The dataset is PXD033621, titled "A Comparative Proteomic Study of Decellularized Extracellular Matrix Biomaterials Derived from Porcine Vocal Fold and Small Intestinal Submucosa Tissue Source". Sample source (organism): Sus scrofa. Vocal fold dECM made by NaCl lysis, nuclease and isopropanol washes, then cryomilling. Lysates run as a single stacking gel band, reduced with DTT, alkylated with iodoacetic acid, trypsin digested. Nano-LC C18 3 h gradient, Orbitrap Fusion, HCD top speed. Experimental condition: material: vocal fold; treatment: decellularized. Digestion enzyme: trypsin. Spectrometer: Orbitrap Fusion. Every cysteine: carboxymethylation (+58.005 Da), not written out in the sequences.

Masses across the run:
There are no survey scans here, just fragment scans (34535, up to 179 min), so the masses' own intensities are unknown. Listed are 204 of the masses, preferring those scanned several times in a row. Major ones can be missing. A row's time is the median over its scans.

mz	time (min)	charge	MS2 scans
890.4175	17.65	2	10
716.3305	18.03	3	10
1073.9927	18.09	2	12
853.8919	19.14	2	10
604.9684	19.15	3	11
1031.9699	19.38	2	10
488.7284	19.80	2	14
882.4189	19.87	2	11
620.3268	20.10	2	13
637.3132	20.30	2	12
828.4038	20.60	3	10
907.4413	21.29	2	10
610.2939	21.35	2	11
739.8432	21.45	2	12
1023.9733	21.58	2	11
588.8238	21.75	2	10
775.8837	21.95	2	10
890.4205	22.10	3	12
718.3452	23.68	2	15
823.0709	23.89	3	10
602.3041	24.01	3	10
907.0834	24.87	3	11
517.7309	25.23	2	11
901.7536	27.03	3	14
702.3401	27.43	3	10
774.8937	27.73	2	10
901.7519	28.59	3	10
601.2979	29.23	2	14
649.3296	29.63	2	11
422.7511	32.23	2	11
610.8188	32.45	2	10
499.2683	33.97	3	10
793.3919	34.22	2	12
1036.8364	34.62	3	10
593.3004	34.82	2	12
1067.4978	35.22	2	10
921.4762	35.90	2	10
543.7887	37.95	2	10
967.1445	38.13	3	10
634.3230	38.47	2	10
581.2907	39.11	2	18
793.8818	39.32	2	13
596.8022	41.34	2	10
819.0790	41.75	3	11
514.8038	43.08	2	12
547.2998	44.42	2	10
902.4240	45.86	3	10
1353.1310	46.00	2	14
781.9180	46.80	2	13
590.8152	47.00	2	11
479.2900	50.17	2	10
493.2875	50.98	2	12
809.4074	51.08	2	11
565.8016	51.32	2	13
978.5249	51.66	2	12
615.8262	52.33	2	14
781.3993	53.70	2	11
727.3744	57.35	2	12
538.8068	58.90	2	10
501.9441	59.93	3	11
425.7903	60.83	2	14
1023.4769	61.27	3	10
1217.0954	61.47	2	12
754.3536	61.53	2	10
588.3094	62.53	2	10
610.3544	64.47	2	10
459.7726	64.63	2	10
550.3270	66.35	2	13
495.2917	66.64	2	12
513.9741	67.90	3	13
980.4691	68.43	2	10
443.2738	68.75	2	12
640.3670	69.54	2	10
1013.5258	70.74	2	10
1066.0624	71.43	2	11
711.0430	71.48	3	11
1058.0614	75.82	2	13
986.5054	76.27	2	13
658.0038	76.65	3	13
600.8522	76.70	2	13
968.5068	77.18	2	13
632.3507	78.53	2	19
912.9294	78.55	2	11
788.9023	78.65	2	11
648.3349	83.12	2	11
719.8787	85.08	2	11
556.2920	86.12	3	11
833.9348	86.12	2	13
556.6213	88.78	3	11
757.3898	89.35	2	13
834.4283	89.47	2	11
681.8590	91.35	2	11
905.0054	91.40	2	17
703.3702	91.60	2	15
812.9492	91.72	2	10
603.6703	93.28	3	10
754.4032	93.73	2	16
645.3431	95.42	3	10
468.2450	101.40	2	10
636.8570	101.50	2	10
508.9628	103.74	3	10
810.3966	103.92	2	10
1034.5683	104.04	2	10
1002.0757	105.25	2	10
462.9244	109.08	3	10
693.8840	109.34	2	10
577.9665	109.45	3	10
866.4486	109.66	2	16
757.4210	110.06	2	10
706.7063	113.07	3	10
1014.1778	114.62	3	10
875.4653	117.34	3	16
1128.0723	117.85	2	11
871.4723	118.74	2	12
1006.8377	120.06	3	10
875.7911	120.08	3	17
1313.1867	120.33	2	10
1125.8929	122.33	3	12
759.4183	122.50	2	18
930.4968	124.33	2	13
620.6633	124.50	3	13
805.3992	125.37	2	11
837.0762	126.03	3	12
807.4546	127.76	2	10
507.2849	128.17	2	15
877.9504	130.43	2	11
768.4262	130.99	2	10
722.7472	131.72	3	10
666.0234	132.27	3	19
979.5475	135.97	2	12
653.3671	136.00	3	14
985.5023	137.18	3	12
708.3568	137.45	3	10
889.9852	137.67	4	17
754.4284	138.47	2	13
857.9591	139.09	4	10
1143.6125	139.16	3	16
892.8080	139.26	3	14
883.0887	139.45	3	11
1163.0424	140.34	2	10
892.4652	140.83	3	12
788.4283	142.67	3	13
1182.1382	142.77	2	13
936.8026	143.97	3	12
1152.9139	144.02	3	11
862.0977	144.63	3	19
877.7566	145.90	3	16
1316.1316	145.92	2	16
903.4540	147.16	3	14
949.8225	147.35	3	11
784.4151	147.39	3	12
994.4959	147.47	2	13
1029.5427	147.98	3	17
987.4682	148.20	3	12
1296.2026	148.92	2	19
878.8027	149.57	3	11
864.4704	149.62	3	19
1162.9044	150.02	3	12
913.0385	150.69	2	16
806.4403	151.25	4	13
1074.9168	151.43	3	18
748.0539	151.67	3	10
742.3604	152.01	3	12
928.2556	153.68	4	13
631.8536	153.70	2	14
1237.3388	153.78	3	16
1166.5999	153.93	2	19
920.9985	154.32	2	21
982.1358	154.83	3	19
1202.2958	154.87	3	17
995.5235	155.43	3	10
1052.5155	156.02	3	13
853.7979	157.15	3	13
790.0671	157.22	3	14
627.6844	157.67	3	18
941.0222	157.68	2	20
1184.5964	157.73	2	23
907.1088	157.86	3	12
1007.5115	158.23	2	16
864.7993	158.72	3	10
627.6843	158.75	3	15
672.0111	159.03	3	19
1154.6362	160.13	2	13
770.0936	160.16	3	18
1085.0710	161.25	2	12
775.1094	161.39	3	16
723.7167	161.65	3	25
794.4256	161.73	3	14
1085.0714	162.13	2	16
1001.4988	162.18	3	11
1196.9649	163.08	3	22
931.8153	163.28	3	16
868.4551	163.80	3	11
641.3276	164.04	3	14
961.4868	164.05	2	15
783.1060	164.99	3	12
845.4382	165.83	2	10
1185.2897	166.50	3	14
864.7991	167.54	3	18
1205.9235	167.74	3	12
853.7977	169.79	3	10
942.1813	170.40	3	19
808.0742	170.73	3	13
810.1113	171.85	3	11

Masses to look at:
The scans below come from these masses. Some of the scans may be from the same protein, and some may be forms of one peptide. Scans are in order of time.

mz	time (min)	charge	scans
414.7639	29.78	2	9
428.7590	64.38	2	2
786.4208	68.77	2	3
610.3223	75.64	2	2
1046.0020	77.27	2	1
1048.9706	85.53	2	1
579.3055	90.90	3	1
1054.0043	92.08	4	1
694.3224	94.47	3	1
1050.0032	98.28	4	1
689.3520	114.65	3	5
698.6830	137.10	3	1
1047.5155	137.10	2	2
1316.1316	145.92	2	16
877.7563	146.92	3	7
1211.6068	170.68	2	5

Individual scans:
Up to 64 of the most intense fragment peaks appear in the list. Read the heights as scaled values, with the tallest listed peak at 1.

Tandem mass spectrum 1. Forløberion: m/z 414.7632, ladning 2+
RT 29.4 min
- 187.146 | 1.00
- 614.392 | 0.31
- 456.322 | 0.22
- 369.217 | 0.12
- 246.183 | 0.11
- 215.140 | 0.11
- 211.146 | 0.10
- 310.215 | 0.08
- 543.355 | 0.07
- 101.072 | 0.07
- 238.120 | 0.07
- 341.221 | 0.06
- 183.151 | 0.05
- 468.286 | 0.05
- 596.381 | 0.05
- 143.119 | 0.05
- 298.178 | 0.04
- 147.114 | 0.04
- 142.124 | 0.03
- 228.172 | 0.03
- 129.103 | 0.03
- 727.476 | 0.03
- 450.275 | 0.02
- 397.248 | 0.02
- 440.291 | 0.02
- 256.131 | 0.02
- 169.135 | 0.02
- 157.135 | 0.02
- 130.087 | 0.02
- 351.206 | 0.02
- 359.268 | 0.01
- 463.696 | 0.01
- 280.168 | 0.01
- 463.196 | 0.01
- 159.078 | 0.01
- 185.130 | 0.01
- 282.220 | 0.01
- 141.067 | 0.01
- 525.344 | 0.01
Candidates, best first:
- TLASPLVK, probability 99%
Protein: Ig-like domain-containing protein (A0A4X1W4H6)
Peak assignments: {"y1 +K": 147.11, "y2 +V": 246.18, "y3 +L": 359.27, "y4 +P": 456.32, "y5 +S": 543.36, "y6 +A": 614.39, "y7 +L": 727.48, "b2 +TL": 215.14, "y1-H2O": 129.10, "y1-NH3": 130.09, "y2-H2O": 228.17, "y5-H2O": 525.34, "y6-H2O": 596.38, "a2": 187.15, "internal AS-H2O": 141.07, "internal LA-CO": 157.14, "internal AS": 159.08, "internal PL-CO": 183.15, "internal LA": 185.13, "internal PL": 211.15, "internal ASP-H2O": 238.12, "internal ASP": 256.13, "internal SPL-H2O": 280.17, "internal SPL": 298.18, "internal PLV": 310.22, "internal LASP": 369.22, "internal SPLV": 397.25}

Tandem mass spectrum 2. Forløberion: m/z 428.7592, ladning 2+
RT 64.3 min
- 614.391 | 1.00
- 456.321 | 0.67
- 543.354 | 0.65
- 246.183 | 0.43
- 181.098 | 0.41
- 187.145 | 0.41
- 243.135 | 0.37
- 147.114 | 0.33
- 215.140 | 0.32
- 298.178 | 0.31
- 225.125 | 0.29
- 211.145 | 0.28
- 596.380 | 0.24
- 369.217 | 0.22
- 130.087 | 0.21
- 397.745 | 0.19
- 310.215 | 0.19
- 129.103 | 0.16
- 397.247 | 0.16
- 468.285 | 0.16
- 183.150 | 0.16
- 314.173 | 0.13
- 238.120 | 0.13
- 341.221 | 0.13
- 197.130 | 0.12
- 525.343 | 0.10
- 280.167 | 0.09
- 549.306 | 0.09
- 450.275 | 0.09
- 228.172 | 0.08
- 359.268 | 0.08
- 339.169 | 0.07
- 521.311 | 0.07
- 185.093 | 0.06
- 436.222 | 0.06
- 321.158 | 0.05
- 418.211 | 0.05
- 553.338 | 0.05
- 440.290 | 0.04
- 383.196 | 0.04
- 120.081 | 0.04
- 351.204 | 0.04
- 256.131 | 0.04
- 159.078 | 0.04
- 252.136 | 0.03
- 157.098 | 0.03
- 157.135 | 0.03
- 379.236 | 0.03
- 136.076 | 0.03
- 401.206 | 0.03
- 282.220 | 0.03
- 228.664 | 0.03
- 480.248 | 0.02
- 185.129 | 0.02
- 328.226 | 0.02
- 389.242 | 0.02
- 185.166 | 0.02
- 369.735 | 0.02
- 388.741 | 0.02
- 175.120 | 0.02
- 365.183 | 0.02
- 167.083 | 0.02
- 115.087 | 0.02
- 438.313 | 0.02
Relative to scan 1, the neutral mass is about 27.99 Da heavier. Shared peaks include that scan's y1, y2, y3, y4, y5 and y6. Moved by the same mass: scan 1's b2 to 243.14.
Candidates, best first:
- (+27.99)-TLASPLVK, probability 85%
Protein: Ig-like domain-containing protein (A0A4X1W4H6)
Peak assignments: {"y1 +K": 147.11, "y2 +V": 246.18, "y3 +L": 359.27, "y4 +P": 456.32, "y4++": 228.66, "y5 +S": 543.35, "y6 +A": 614.39, "b2 +(+27.99)-TL": 243.14, "b3 +A": 314.17, "b4 +S": 401.21, "y1-H2O": 129.10, "y1-NH3": 130.09, "y2-H2O": 228.17, "y4-H2O": 438.31, "y5-H2O": 525.34, "y6-H2O": 596.38, "b2-H2O": 225.13, "b4-H2O": 383.20, "b5-H2O": 480.25, "a2": 215.14, "internal SP-CO": 157.10, "internal LA-CO": 157.14, "internal AS": 159.08, "internal SP-H2O": 167.08, "internal PL-CO": 183.15, "internal SP": 185.09, "internal LA": 185.13, "internal PL": 211.15, "internal ASP-H2O": 238.12, "internal ASP": 256.13, "internal SPL-H2O": 280.17, "internal SPL": 298.18, "internal PLV": 310.22, "internal LASP": 369.22, "internal SPLV": 397.25}

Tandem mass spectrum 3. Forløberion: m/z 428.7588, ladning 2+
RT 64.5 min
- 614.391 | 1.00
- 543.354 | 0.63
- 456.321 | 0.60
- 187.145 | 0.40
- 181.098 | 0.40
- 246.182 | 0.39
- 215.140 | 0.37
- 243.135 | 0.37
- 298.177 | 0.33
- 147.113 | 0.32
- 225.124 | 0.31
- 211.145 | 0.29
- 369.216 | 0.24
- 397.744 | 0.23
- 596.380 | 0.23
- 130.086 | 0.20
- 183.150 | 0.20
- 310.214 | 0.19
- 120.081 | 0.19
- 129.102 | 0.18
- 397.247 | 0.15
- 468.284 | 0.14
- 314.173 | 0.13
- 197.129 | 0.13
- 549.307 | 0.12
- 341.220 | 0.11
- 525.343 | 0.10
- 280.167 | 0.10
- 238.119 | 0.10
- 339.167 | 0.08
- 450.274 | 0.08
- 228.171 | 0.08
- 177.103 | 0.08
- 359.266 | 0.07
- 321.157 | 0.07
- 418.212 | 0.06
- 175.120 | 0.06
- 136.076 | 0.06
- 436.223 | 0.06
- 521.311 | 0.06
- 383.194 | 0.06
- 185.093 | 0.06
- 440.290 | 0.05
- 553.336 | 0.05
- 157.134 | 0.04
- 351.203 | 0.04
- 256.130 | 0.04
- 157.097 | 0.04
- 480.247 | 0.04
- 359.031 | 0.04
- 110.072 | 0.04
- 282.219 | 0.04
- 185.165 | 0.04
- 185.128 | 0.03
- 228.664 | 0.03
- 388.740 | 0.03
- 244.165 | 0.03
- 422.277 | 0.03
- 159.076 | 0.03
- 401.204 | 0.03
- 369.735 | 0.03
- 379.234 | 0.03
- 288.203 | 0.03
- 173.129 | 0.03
The same precursor as scan 2 and at about the same time. The peaks in common include that scan's b4, y1, y2, y3, y4, y4++, y5 and y6.
Candidates, best first:
- (+27.99)-TLASPLVK, probability 85%
Protein: Ig-like domain-containing protein (A0A4X1W4H6)
Peak assignments: {"y1 +K": 147.11, "y2 +V": 246.18, "y3 +L": 359.27, "y4 +P": 456.32, "y4++": 228.66, "y5 +S": 543.35, "y6 +A": 614.39, "b2 +(+27.99)-TL": 243.14, "b3 +A": 314.17, "b4 +S": 401.20, "y1-H2O": 129.10, "y1-NH3": 130.09, "y2-H2O": 228.17, "y5-H2O": 525.34, "y6-H2O": 596.38, "b2-H2O": 225.12, "b4-H2O": 383.19, "b5-H2O": 480.25, "a2": 215.14, "internal SP-CO": 157.10, "internal LA-CO": 157.13, "internal AS": 159.08, "internal PL-CO": 183.15, "internal SP": 185.09, "internal LA": 185.13, "internal PL": 211.15, "internal ASP-H2O": 238.12, "internal ASP": 256.13, "internal SPL-H2O": 280.17, "internal SPL": 298.18, "internal PLV": 310.21, "internal LASP": 369.22, "internal SPLV": 397.25}

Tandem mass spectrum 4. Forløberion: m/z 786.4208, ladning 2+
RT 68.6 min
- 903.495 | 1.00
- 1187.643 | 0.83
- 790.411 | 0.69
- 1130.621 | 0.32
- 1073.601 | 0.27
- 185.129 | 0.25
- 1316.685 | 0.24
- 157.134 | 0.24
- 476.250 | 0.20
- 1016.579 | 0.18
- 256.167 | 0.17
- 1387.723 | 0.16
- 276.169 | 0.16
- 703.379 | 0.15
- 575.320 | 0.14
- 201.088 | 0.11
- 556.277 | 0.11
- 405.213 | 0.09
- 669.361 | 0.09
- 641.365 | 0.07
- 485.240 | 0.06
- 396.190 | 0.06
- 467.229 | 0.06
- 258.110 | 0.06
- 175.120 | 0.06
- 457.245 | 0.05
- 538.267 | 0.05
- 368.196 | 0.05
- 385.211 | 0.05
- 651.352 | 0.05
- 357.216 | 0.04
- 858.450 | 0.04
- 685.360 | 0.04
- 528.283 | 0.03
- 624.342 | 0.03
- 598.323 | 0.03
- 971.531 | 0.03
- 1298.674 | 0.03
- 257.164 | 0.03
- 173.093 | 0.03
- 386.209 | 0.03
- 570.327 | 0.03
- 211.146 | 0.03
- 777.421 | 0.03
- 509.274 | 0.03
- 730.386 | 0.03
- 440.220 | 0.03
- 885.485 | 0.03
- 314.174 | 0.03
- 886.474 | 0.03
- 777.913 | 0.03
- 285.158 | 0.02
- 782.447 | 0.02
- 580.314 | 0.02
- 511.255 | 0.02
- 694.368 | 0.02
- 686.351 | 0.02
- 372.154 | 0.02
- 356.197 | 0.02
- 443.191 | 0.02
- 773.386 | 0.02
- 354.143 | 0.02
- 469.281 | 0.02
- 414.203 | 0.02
Candidates, best first:
- ALAEGGGILSQVAETR, probability 99%
Protein: Laminin subunit beta-2 (LAMB2, A0A8D0Q8X1)
Peak assignments: {"y1 +R": 175.12, "y2 +T": 276.17, "y3 +E": 405.21, "y4 +A": 476.25, "y5 +V": 575.32, "y6 +Q": 703.38, "y7 +S": 790.41, "y8 +L": 903.50, "y9 +I": 1016.58, "y10 +G": 1073.60, "y11 +G": 1130.62, "y12 +G": 1187.64, "y13 +E": 1316.69, "y14 +A": 1387.72, "y14++": 694.37, "b2 +AL": 185.13, "b3 +A": 256.17, "b4 +E": 385.21, "b7 +GGG": 556.28, "b8 +I": 669.36, "b9 +L": 782.45, "y6-NH3": 686.35, "y7-NH3": 773.39, "y8-H2O": 885.49, "y8-NH3": 886.47, "y13-H2O": 1298.67, "b7-H2O": 538.27, "b8-H2O": 651.35, "a2": 157.13, "a4": 357.22, "a7": 528.28, "a8": 641.37, "prec-H2O++": 777.42, "prec-NH3++": 777.91, "internal AE-CO": 173.09, "internal AE": 201.09, "internal AEG": 258.11, "internal GGGI": 285.16, "internal LAE": 314.17, "internal SQVA": 386.21}

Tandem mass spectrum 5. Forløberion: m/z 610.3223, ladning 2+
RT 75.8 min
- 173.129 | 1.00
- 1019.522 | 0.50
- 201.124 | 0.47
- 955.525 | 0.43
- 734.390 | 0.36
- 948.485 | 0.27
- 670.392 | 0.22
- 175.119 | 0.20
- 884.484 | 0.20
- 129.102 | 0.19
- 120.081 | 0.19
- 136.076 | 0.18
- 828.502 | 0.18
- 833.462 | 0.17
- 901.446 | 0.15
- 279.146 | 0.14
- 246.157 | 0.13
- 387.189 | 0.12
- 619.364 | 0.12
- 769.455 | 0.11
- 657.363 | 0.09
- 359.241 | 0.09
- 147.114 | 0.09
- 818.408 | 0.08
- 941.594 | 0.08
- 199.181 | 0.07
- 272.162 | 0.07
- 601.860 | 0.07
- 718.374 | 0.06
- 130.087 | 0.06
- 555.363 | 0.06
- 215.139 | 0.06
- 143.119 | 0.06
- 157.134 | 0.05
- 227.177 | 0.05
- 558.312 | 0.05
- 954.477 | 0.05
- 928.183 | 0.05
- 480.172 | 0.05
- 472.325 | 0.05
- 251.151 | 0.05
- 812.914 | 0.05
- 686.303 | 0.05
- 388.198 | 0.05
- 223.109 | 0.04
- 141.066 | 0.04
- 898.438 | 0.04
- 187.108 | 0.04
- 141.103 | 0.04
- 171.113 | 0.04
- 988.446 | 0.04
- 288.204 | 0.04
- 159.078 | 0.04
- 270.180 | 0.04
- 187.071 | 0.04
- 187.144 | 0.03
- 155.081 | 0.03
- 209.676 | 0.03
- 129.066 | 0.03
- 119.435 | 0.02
Candidates, best first:
- SLADVDM(+15.99)ILAR, probability 99%
Protein: Laminin subunit beta-2 (LAMB2, A0A8D0Q8X1)
Peak assignments: {"y1 +R": 175.12, "y2 +A": 246.16, "y3 +L": 359.24, "y4 +I": 472.33, "y5 +M(+15.99)": 619.36, "y6 +D": 734.39, "y7 +V": 833.46, "y8 +D": 948.49, "y9 +A": 1019.52, "b2 +SL": 201.12, "b3 +A": 272.16, "b4 +D": 387.19, "y5-CH4SO": 555.36, "y6-CH4SO": 670.39, "y7-CH4SO": 769.46, "y8-CH4SO": 884.48, "y9-CH4SO": 955.53, "a2": 173.13, "internal AD-CO": 159.08, "internal AD": 187.07, "internal IL-CO": 199.18, "internal IL": 227.18}

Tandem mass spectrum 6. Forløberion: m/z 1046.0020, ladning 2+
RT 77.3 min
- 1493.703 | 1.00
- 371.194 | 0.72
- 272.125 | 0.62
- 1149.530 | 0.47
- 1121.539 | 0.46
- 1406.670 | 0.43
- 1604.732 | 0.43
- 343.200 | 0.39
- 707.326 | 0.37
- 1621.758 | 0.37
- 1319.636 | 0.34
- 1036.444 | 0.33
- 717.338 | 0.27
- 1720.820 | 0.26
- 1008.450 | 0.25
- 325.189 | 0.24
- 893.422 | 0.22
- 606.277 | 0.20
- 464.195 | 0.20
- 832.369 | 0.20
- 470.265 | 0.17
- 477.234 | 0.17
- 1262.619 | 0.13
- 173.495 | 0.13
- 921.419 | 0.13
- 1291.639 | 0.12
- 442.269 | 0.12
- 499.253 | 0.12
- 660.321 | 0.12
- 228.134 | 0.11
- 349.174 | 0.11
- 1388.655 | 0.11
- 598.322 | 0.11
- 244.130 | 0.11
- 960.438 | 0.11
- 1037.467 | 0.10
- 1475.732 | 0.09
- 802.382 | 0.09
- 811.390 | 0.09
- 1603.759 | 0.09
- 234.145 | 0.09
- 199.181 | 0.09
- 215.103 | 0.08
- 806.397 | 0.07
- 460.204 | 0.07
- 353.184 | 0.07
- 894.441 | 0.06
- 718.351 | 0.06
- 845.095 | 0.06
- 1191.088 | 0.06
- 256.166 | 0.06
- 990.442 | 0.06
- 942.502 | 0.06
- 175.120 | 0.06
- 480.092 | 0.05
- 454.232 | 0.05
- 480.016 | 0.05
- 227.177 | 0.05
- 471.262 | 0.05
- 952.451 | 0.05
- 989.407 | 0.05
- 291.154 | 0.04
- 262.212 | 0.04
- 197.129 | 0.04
Candidates, best first:
- VDGVVQSSGILDS(+27.99)VTEQDSK, probability 70%
Protein: Ig-like domain-containing protein (A0A4X1W4H6), if the peptide is right
Peak assignments: {"y2 +SK": 234.15, "y3 +D": 349.17, "y4 +Q": 477.23, "y5 +E": 606.28, "y6 +T": 707.33, "y7 +V": 806.40, "y8 +S(+27.99)": 921.42, "y9 +D": 1036.44, "y10 +L": 1149.53, "y11 +I": 1262.62, "y12 +G": 1319.64, "y12++": 660.32, "y13 +S": 1406.67, "y14 +S": 1493.70, "y15 +Q": 1621.76, "y15++": 811.39, "y16 +V": 1720.82, "b2 +VD": 215.10, "b3 +G": 272.13, "b4 +V": 371.19, "b5 +V": 470.27, "b6 +Q": 598.32, "b10": 942.50, "y4-NH3": 460.20, "y13-H2O": 1388.66, "y15-H2O": 1603.76, "y15-NH3": 1604.73, "y15-H2O++": 802.38, "b4-H2O": 353.18, "a3": 244.13, "a4": 343.20, "a5": 442.27, "internal IL-CO": 199.18, "internal IL": 227.18, "internal VQ": 228.13, "internal GVV": 256.17}

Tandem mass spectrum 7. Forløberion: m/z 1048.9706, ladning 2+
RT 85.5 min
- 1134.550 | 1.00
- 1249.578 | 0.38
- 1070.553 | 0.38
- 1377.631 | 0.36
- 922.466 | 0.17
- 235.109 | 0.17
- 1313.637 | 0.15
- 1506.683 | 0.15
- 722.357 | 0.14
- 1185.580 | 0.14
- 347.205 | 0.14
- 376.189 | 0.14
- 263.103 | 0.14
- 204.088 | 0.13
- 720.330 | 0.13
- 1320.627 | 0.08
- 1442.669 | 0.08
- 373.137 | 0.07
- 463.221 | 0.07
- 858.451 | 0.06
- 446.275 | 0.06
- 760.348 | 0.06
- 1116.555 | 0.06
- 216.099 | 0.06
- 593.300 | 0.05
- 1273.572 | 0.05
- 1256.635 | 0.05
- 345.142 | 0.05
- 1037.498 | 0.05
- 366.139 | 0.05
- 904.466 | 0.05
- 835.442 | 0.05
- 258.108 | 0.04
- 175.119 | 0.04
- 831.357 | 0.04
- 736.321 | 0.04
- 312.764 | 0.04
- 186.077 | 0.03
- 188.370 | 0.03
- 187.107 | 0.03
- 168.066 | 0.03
Candidates, best first:
- DFLSQEGADPDSIEM(+15.99)VATR, probability 99%
Protein: Laminin subunit beta-2 (LAMB2, A0A8D0Q8X1)
Peak assignments: {"y1 +R": 175.12, "y3 +AT": 347.21, "y4 +V": 446.28, "y5 +M(+15.99)": 593.30, "y6 +E": 722.36, "y7 +I": 835.44, "y8 +S": 922.47, "y9 +D": 1037.50, "y10 +P": 1134.55, "y11 +D": 1249.58, "y12 +A": 1320.63, "y13 +G": 1377.63, "y14 +E": 1506.68, "b2 +DF": 263.10, "b3 +L": 376.19, "b4 +S": 463.22, "b6 +QE": 720.33, "y8-H2O": 904.47, "y10-CH4SO": 1070.55, "y10-H2O": 1116.56, "y11-CH4SO": 1185.58, "y13-CH4SO": 1313.64, "b8-NH3": 831.36, "a2": 235.11, "internal SQ": 216.10, "internal QE": 258.11, "internal SQE": 345.14, "internal EGAD": 373.14}

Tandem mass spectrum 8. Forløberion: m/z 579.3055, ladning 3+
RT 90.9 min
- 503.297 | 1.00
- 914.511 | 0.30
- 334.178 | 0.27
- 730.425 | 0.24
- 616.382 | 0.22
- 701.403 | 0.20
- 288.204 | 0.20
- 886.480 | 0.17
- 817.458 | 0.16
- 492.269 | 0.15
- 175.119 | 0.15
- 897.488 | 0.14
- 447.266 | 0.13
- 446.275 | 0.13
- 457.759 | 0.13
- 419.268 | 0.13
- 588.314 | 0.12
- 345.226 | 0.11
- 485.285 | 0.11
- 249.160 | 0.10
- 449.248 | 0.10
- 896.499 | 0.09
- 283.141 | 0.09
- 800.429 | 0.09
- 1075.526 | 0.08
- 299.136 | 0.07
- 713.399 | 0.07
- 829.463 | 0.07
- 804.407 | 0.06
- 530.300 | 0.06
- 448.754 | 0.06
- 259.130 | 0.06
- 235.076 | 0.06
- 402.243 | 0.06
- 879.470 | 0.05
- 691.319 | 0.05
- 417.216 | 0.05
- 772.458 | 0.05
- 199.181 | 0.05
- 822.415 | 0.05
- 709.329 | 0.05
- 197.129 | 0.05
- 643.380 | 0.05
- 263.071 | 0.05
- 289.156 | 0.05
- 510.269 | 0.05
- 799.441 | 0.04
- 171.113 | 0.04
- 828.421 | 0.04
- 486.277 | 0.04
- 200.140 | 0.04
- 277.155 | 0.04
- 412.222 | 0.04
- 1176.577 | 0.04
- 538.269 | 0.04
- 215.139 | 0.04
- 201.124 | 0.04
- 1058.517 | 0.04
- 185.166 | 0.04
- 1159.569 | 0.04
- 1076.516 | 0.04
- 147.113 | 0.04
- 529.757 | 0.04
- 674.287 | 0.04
Candidates, best first:
- LGYILTCPSNLGTGLR, probability 99%
Protein: Creatine kinase S-type, mitochondrial (CKMT2, A0A8D0TDG9) (or a close relative)
Peak assignments: {"y1 +R": 175.12, "y2 +L": 288.20, "y3 +G": 345.23, "y4 +T": 446.28, "y5 +G": 503.30, "y6 +L": 616.38, "y7 +N": 730.43, "y8 +S": 817.46, "y9 +P": 914.51, "y9++": 457.76, "y10 +C": 1075.53, "y10++": 538.27, "y11 +T": 1176.58, "b2 +LG": 171.11, "b3 +Y": 334.18, "b4 +I": 447.27, "b7 +LTC": 822.42, "y5-H2O": 485.29, "y7-NH3": 713.40, "y8-H2O": 799.44, "y8-NH3": 800.43, "y9-H2O": 896.50, "y9-NH3": 897.49, "y9-H2O++": 448.75, "y9-NH3++": 449.25, "y10-NH3++": 529.76, "b6-H2O": 643.38, "b7-H2O": 804.41, "a4": 419.27, "internal LT-H2O": 197.13, "internal LT": 215.14, "internal TC-CO": 235.08, "internal YI-CO": 249.16, "internal TC": 263.07, "internal YI": 277.16, "internal PSN": 299.14, "internal PSNL": 412.22}

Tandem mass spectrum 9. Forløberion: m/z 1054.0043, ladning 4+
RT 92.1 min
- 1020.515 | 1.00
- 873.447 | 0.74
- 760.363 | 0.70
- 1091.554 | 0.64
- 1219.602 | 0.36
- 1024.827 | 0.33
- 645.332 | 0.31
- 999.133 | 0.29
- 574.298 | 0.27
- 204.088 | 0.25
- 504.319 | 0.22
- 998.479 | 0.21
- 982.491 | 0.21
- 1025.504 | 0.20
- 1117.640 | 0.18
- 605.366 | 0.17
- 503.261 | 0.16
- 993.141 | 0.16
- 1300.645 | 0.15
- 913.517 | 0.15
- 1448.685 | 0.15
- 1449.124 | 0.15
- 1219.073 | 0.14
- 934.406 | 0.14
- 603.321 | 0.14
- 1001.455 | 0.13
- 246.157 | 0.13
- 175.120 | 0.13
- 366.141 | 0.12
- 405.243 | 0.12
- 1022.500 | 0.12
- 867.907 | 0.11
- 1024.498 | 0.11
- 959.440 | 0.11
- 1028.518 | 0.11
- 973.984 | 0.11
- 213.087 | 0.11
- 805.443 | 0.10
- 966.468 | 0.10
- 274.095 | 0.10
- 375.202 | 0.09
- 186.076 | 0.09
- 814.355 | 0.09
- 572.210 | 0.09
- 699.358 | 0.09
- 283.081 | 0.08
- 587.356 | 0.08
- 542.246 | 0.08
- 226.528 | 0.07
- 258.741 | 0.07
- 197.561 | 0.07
Candidates, best first:
- EAPPPLVTPQTVSPTEEDKM(+15.99)PPYDEQTQAFIDAAQEAR, probability 90%
Protein: PRKCSH beta subunit of glucosidase II (PRKCSH, A0A8D1B299)
Peak assignments: {"y1 +R": 175.12, "y2 +A": 246.16, "y3 +E": 375.20, "y4 +Q": 503.26, "y5 +A": 574.30, "y6 +A": 645.33, "y7 +D": 760.36, "y8 +I": 873.45, "y9 +F": 1020.52, "y10 +A": 1091.55, "y11 +Q": 1219.60, "b8": 805.44, "internal PPPLV": 504.32, "internal PPPLVT": 605.37}

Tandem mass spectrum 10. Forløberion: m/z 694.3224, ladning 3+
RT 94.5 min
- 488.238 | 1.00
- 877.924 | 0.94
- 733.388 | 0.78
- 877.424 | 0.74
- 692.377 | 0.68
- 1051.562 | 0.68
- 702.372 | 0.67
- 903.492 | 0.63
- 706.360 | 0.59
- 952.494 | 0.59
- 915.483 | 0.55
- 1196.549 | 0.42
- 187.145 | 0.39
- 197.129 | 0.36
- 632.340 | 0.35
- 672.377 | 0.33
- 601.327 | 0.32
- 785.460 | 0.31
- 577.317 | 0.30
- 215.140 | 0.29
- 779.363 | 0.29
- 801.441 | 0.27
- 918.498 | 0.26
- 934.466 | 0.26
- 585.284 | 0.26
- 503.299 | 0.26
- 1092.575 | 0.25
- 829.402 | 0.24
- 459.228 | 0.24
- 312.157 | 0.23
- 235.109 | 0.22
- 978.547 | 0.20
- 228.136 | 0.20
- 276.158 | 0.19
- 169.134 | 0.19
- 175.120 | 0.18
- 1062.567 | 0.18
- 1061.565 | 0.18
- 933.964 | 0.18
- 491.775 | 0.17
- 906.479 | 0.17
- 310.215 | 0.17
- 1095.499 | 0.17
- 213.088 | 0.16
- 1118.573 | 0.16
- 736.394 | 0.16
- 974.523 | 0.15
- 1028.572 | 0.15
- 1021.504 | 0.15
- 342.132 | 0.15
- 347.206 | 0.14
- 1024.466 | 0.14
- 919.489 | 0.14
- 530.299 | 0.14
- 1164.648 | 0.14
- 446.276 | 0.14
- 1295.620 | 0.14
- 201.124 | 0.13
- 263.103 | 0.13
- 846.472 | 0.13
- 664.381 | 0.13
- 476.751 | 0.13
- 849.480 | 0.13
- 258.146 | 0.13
Against scan 7, the neutral mass is about 15.98 Da lighter. The peaks in common include that scan's b2, y1, y3 and y4. Moved by the same mass: scan 7's y5 to 577.32, y6 to 706.36, y8 to 906.48, y9 to 1021.50, y10 to 1118.57.
Candidates, best first:
- DFLSQEGADPDSIEMVATR, probability 90%
Protein: Laminin subunit beta-2 (LAMB2, A0A8D0Q8X1)
Peak assignments: {"y1 +R": 175.12, "y3 +AT": 347.21, "y4 +V": 446.28, "y5 +M": 577.32, "y6 +E": 706.36, "y8 +SI": 906.48, "y9 +D": 1021.50, "y10 +P": 1118.57, "b2 +DF": 263.10, "y7-H2O": 801.44, "a2": 235.11}

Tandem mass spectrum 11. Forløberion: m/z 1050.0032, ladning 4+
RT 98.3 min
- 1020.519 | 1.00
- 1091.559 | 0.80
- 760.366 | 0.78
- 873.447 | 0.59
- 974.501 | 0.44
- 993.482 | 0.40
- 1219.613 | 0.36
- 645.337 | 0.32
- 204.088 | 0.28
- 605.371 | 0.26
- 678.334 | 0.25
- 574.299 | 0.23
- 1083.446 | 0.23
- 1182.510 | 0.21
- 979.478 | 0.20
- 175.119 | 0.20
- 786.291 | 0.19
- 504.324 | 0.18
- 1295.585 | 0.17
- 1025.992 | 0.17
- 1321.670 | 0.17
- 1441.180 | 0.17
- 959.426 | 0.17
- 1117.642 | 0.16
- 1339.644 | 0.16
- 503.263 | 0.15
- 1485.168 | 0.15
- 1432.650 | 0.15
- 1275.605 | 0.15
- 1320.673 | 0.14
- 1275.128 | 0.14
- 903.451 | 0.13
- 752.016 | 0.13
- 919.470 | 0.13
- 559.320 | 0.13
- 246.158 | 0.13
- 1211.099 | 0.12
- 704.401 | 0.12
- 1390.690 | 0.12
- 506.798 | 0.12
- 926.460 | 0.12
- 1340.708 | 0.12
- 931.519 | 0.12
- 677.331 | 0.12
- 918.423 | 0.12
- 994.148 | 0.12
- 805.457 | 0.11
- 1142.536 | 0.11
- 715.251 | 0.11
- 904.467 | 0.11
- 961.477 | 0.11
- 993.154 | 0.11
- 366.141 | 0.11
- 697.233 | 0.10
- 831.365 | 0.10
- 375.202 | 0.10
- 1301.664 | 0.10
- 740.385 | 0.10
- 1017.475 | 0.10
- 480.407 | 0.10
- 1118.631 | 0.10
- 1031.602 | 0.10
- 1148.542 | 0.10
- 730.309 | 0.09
Compared with scan 9, the neutral mass is about 16.00 Da lighter. The peaks in common include that scan's y4, y5, y6, y7, y8, y9, y10 and y11.
Candidates, best first:
- EAPPPLVTPQTVSPTEEDKMPPYDEQTQAFIDAAQEAR, probability 90%
Protein: PRKCSH beta subunit of glucosidase II (PRKCSH, A0A8D1B299)
Peak assignments: {"y1 +R": 175.12, "y2 +A": 246.16, "y3 +E": 375.20, "y4 +Q": 503.26, "y5 +A": 574.30, "y6 +A": 645.34, "y7 +D": 760.37, "y8 +I": 873.45, "y9 +F": 1020.52, "y10 +A": 1091.56, "y11 +Q": 1219.61, "y12 +T": 1320.67, "b7": 704.40, "b8 +T": 805.46, "internal PPPLV": 504.32, "internal PPPLVT": 605.37, "internal PPYDEQ": 730.31, "y12 isotope": 1321.67}

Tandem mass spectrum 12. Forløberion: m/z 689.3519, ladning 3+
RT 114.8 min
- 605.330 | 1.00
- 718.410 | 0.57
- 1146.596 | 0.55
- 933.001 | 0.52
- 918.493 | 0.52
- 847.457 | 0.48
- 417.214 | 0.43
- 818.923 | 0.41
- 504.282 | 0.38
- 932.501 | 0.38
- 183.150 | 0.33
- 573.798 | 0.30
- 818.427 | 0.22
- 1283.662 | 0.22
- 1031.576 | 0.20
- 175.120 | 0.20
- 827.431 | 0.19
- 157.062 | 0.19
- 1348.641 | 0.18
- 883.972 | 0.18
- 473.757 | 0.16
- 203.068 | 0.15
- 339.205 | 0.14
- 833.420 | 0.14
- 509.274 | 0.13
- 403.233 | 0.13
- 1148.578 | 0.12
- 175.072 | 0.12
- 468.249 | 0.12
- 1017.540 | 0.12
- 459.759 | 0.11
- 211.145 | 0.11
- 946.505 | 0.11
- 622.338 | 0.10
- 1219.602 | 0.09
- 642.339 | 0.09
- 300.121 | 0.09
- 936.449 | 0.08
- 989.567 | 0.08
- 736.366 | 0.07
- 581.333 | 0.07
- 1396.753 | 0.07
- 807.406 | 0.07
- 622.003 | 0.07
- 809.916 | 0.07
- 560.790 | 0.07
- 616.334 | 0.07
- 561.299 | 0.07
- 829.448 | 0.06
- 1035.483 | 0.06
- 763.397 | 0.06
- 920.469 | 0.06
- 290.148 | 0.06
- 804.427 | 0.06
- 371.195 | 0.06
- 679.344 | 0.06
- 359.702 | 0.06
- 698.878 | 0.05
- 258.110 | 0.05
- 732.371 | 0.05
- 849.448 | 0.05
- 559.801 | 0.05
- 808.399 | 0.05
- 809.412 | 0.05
Candidates, best first:
- SDPIQELHDLAEITTLDR, probability 99%
Protein: Endoplasmic reticulum resident protein 44 (A0A8D1ZJX5)
Peak assignments: {"y1 +R": 175.12, "y2 +D": 290.15, "y3 +L": 403.23, "y4 +T": 504.28, "y5 +T": 605.33, "y6 +I": 718.41, "y7 +E": 847.46, "y8 +A": 918.49, "y9 +L": 1031.58, "y10 +D": 1146.60, "y11 +H": 1283.66, "y11++": 642.34, "y12 +L": 1396.75, "y12++": 698.88, "y13++ +E": 763.40, "y14++ +Q": 827.43, "y15++ +I": 883.97, "y16++ +P": 932.50, "y16+++": 622.00, "b2 +SD": 203.07, "b3 +P": 300.12, "b9": 1035.48, "b10 +L": 1148.58, "b11 +A": 1219.60, "b12 +E": 1348.64, "y7-H2O": 829.45, "y14-H2O++": 818.43, "y14-NH3++": 818.92, "a2": 175.07, "internal PI-CO": 183.15, "internal PI": 211.15, "internal QE": 258.11, "internal PIQ": 339.21, "internal IQE": 371.20, "internal PIQE": 468.25, "internal PIQEL": 581.33, "y16+++ isotope": 622.34, "y16++ isotope": 933.00}

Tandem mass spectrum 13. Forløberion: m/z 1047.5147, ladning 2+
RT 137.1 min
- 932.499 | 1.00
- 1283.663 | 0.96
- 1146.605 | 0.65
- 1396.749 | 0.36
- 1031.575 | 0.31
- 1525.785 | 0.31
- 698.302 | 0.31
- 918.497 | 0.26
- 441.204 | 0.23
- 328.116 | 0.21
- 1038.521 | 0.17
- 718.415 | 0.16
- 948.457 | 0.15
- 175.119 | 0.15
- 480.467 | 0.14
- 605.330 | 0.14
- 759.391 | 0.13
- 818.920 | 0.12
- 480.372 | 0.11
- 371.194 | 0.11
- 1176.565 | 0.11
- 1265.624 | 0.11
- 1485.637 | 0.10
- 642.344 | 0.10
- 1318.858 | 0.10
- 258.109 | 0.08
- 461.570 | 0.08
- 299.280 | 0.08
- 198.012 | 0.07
Compared with scan 12, this peptide measures about 27.98 Da heavier. Shared peaks include scan 12's y6, y8, y9, y10, y11, y11++, y12 and y16++. Shifted by that mass: scan 12's b10 to 1176.57.
Candidates, best first:
- (+27.99)-SDPIQELHDLAEITTLDR, probability 80%
- S(+27.99)DPIQELHDLAEITTLDR, probability 10%
Protein: Endoplasmic reticulum resident protein 44 (A0A8D1ZJX5)
Peak assignments (first sequence): {"y1 +R": 175.12, "y5": 605.33, "y6 +I": 718.42, "y8 +AE": 918.50, "y9 +L": 1031.58, "y10 +D": 1146.61, "y11 +H": 1283.66, "y11++": 642.34, "y12 +L": 1396.75, "y13 +E": 1525.79, "y16++ +PIQ": 932.50, "b3 +(+27.99)-SDP": 328.12, "b4 +I": 441.20, "b6 +QE": 698.30, "b8 +LH": 948.46, "b10 +DL": 1176.57, "y14-NH3++": 818.92, "prec-H2O++": 1038.52, "internal QE": 258.11, "internal IQE": 371.19}

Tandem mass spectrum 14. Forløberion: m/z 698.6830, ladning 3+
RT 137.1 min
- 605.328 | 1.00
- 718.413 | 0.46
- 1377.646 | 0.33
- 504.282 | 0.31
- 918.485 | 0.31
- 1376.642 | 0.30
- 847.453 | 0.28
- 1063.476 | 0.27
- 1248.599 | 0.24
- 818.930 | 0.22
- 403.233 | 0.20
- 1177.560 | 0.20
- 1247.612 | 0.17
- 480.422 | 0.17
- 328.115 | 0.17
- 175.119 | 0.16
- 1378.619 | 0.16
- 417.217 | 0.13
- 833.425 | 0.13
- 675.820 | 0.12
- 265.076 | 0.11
Against scan 12, this peptide measures about 27.99 Da heavier. The peaks in common include scan 12's y1, y3, y4, y5, y6, y7 and y8. Moved by the same mass: scan 12's b3 to 328.12, b9 to 1063.48, b11 to 1247.61, b12 to 1376.64.
Candidates, best first:
- (+27.99)-SDPIQELHDLAEITTLDR, probability 85%
Protein: Endoplasmic reticulum resident protein 44 (A0A8D1ZJX5)
Peak assignments: {"y1 +R": 175.12, "y3 +LD": 403.23, "y4 +T": 504.28, "y5 +T": 605.33, "y6 +I": 718.41, "y7 +E": 847.45, "y8 +A": 918.49, "b3 +(+27.99)-SDP": 328.12, "b9": 1063.48, "b11 +LA": 1247.61, "b12 +E": 1376.64, "b12 isotope": 1377.65}

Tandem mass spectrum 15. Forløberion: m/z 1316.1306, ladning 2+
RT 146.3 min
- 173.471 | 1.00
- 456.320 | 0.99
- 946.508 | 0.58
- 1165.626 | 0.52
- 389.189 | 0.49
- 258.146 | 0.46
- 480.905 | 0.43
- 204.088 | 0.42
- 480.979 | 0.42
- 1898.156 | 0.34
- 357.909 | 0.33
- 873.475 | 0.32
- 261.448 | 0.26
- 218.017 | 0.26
Candidates, best first:
- TVGMVAGDEESYEVFADLFDPVIK, probability 60%
Protein: Creatine kinase S-type, mitochondrial (CKMT2, A0A8D0TDG9), if the peptide is right
Peak assignments: {"y4": 456.32, "y8": 946.51, "b3 +TVG": 258.15, "b4 +M": 389.19}

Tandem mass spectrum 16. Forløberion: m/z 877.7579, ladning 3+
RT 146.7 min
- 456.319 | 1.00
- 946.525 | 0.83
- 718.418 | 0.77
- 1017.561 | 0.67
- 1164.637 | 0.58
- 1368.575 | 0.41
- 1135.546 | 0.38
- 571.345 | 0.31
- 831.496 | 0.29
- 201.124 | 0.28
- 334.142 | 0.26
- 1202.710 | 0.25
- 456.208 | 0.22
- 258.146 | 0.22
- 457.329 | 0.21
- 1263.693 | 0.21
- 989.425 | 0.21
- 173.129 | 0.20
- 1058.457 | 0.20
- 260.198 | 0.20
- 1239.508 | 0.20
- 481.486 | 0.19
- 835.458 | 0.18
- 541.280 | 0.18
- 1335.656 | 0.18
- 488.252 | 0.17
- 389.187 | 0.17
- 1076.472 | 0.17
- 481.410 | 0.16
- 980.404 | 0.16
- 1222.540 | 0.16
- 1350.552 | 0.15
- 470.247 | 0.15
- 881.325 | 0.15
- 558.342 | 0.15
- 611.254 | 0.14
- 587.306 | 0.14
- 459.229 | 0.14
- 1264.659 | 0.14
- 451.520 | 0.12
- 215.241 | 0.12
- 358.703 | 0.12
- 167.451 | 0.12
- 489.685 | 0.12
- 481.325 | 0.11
Candidates, best first:
- TVGMVAGDEESYEVFADLFDPVIK, probability 99%
Protein: Creatine kinase S-type, mitochondrial (CKMT2, A0A8D0TDG9)
Peak assignments: {"y2 +IK": 260.20, "y4 +PV": 456.32, "y5 +D": 571.35, "y6 +F": 718.42, "y7 +L": 831.50, "y8 +D": 946.53, "y9 +A": 1017.56, "y10 +F": 1164.64, "y11 +V": 1263.69, "b2 +TV": 201.12, "b3 +G": 258.15, "b4 +M": 389.19, "b5 +V": 488.25, "b10": 989.43, "b11 +S": 1076.47, "b12 +Y": 1239.51, "b13 +E": 1368.58, "b5-H2O": 470.25, "b6-H2O": 541.28, "b11-H2O": 1058.46, "b13-H2O": 1350.55, "a2": 173.13, "internal FAD": 334.14, "internal FDPV": 459.23}

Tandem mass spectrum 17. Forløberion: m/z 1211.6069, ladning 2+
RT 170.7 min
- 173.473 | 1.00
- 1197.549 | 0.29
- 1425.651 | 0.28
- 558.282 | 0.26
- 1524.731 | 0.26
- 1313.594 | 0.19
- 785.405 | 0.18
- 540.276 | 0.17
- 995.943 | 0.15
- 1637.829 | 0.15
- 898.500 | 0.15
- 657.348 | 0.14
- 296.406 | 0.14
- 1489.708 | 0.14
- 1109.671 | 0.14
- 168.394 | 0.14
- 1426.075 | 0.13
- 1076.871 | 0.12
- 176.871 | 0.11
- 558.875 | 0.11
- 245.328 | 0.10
Candidates, best first:
- SEVELVQIVIDGVNYLVDCEK, probability 90%
Protein: Creatine kinase S-type, mitochondrial (CKMT2, A0A8D0TDG9)
Peak assignments: {"y10": 1197.55, "y12 +ID": 1425.65, "y13 +V": 1524.73, "y14 +I": 1637.83, "b5": 558.28, "b6 +V": 657.35, "b7 +Q": 785.41, "b8 +I": 898.50, "b5-H2O": 540.28}

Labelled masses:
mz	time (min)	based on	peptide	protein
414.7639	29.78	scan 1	TLASPLVK	Ig-like domain-containing protein (A0A4X1W4H6)
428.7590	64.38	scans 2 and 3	(+27.99)-TLASPLVK	Ig-like domain-containing protein (A0A4X1W4H6)
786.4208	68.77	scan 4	ALAEGGGILSQVAETR	LAMB2
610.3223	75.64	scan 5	SLADVDM(+15.99)ILAR	LAMB2
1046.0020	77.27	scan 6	VDGVVQSSGILDS(+27.99)VTEQDSK (uncertain)	Ig-like domain-containing protein (A0A4X1W4H6), if the peptide is right
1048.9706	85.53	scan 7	DFLSQEGADPDSIEM(+15.99)VATR	LAMB2
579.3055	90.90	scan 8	LGYILTCPSNLGTGLR	CKMT2 (or a close relative)
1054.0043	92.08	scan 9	EAPPPLVTPQTVSPTEEDKM(+15.99)PPYDEQTQAFIDAAQEAR	PRKCSH
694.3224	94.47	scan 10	DFLSQEGADPDSIEMVATR	LAMB2
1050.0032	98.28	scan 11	EAPPPLVTPQTVSPTEEDKMPPYDEQTQAFIDAAQEAR	PRKCSH
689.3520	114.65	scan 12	SDPIQELHDLAEITTLDR	Endoplasmic reticulum resident protein 44 (A0A8D1ZJX5)
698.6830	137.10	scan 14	(+27.99)-SDPIQELHDLAEITTLDR	Endoplasmic reticulum resident protein 44 (A0A8D1ZJX5)
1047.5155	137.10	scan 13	(+27.99)-SDPIQELHDLAEITTLDR (site uncertain)	Endoplasmic reticulum resident protein 44 (A0A8D1ZJX5)
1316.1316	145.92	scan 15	TVGMVAGDEESYEVFADLFDPVIK (uncertain)	CKMT2, if the peptide is right
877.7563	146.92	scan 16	TVGMVAGDEESYEVFADLFDPVIK	CKMT2
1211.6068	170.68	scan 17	SEVELVQIVIDGVNYLVDCEK	CKMT2

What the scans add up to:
- Scans 4, 5, 7 and 10: 3 peptides of Laminin subunit beta-2 (LAMB2, A0A8D0Q8X1). These scans cover residues 1554-1569, 1609-1627 and 1653-1663 of its 1886 residues.
- Scans 8, 16 and 17: 3 peptides of Creatine kinase S-type, mitochondrial (CKMT2, A0A8D0TDG9). These scans cover residues 181-204, 387-402 and 455-475 of its 493 residues. 1 of the peptides could also come from a close relative. Scan 15 may belong here too.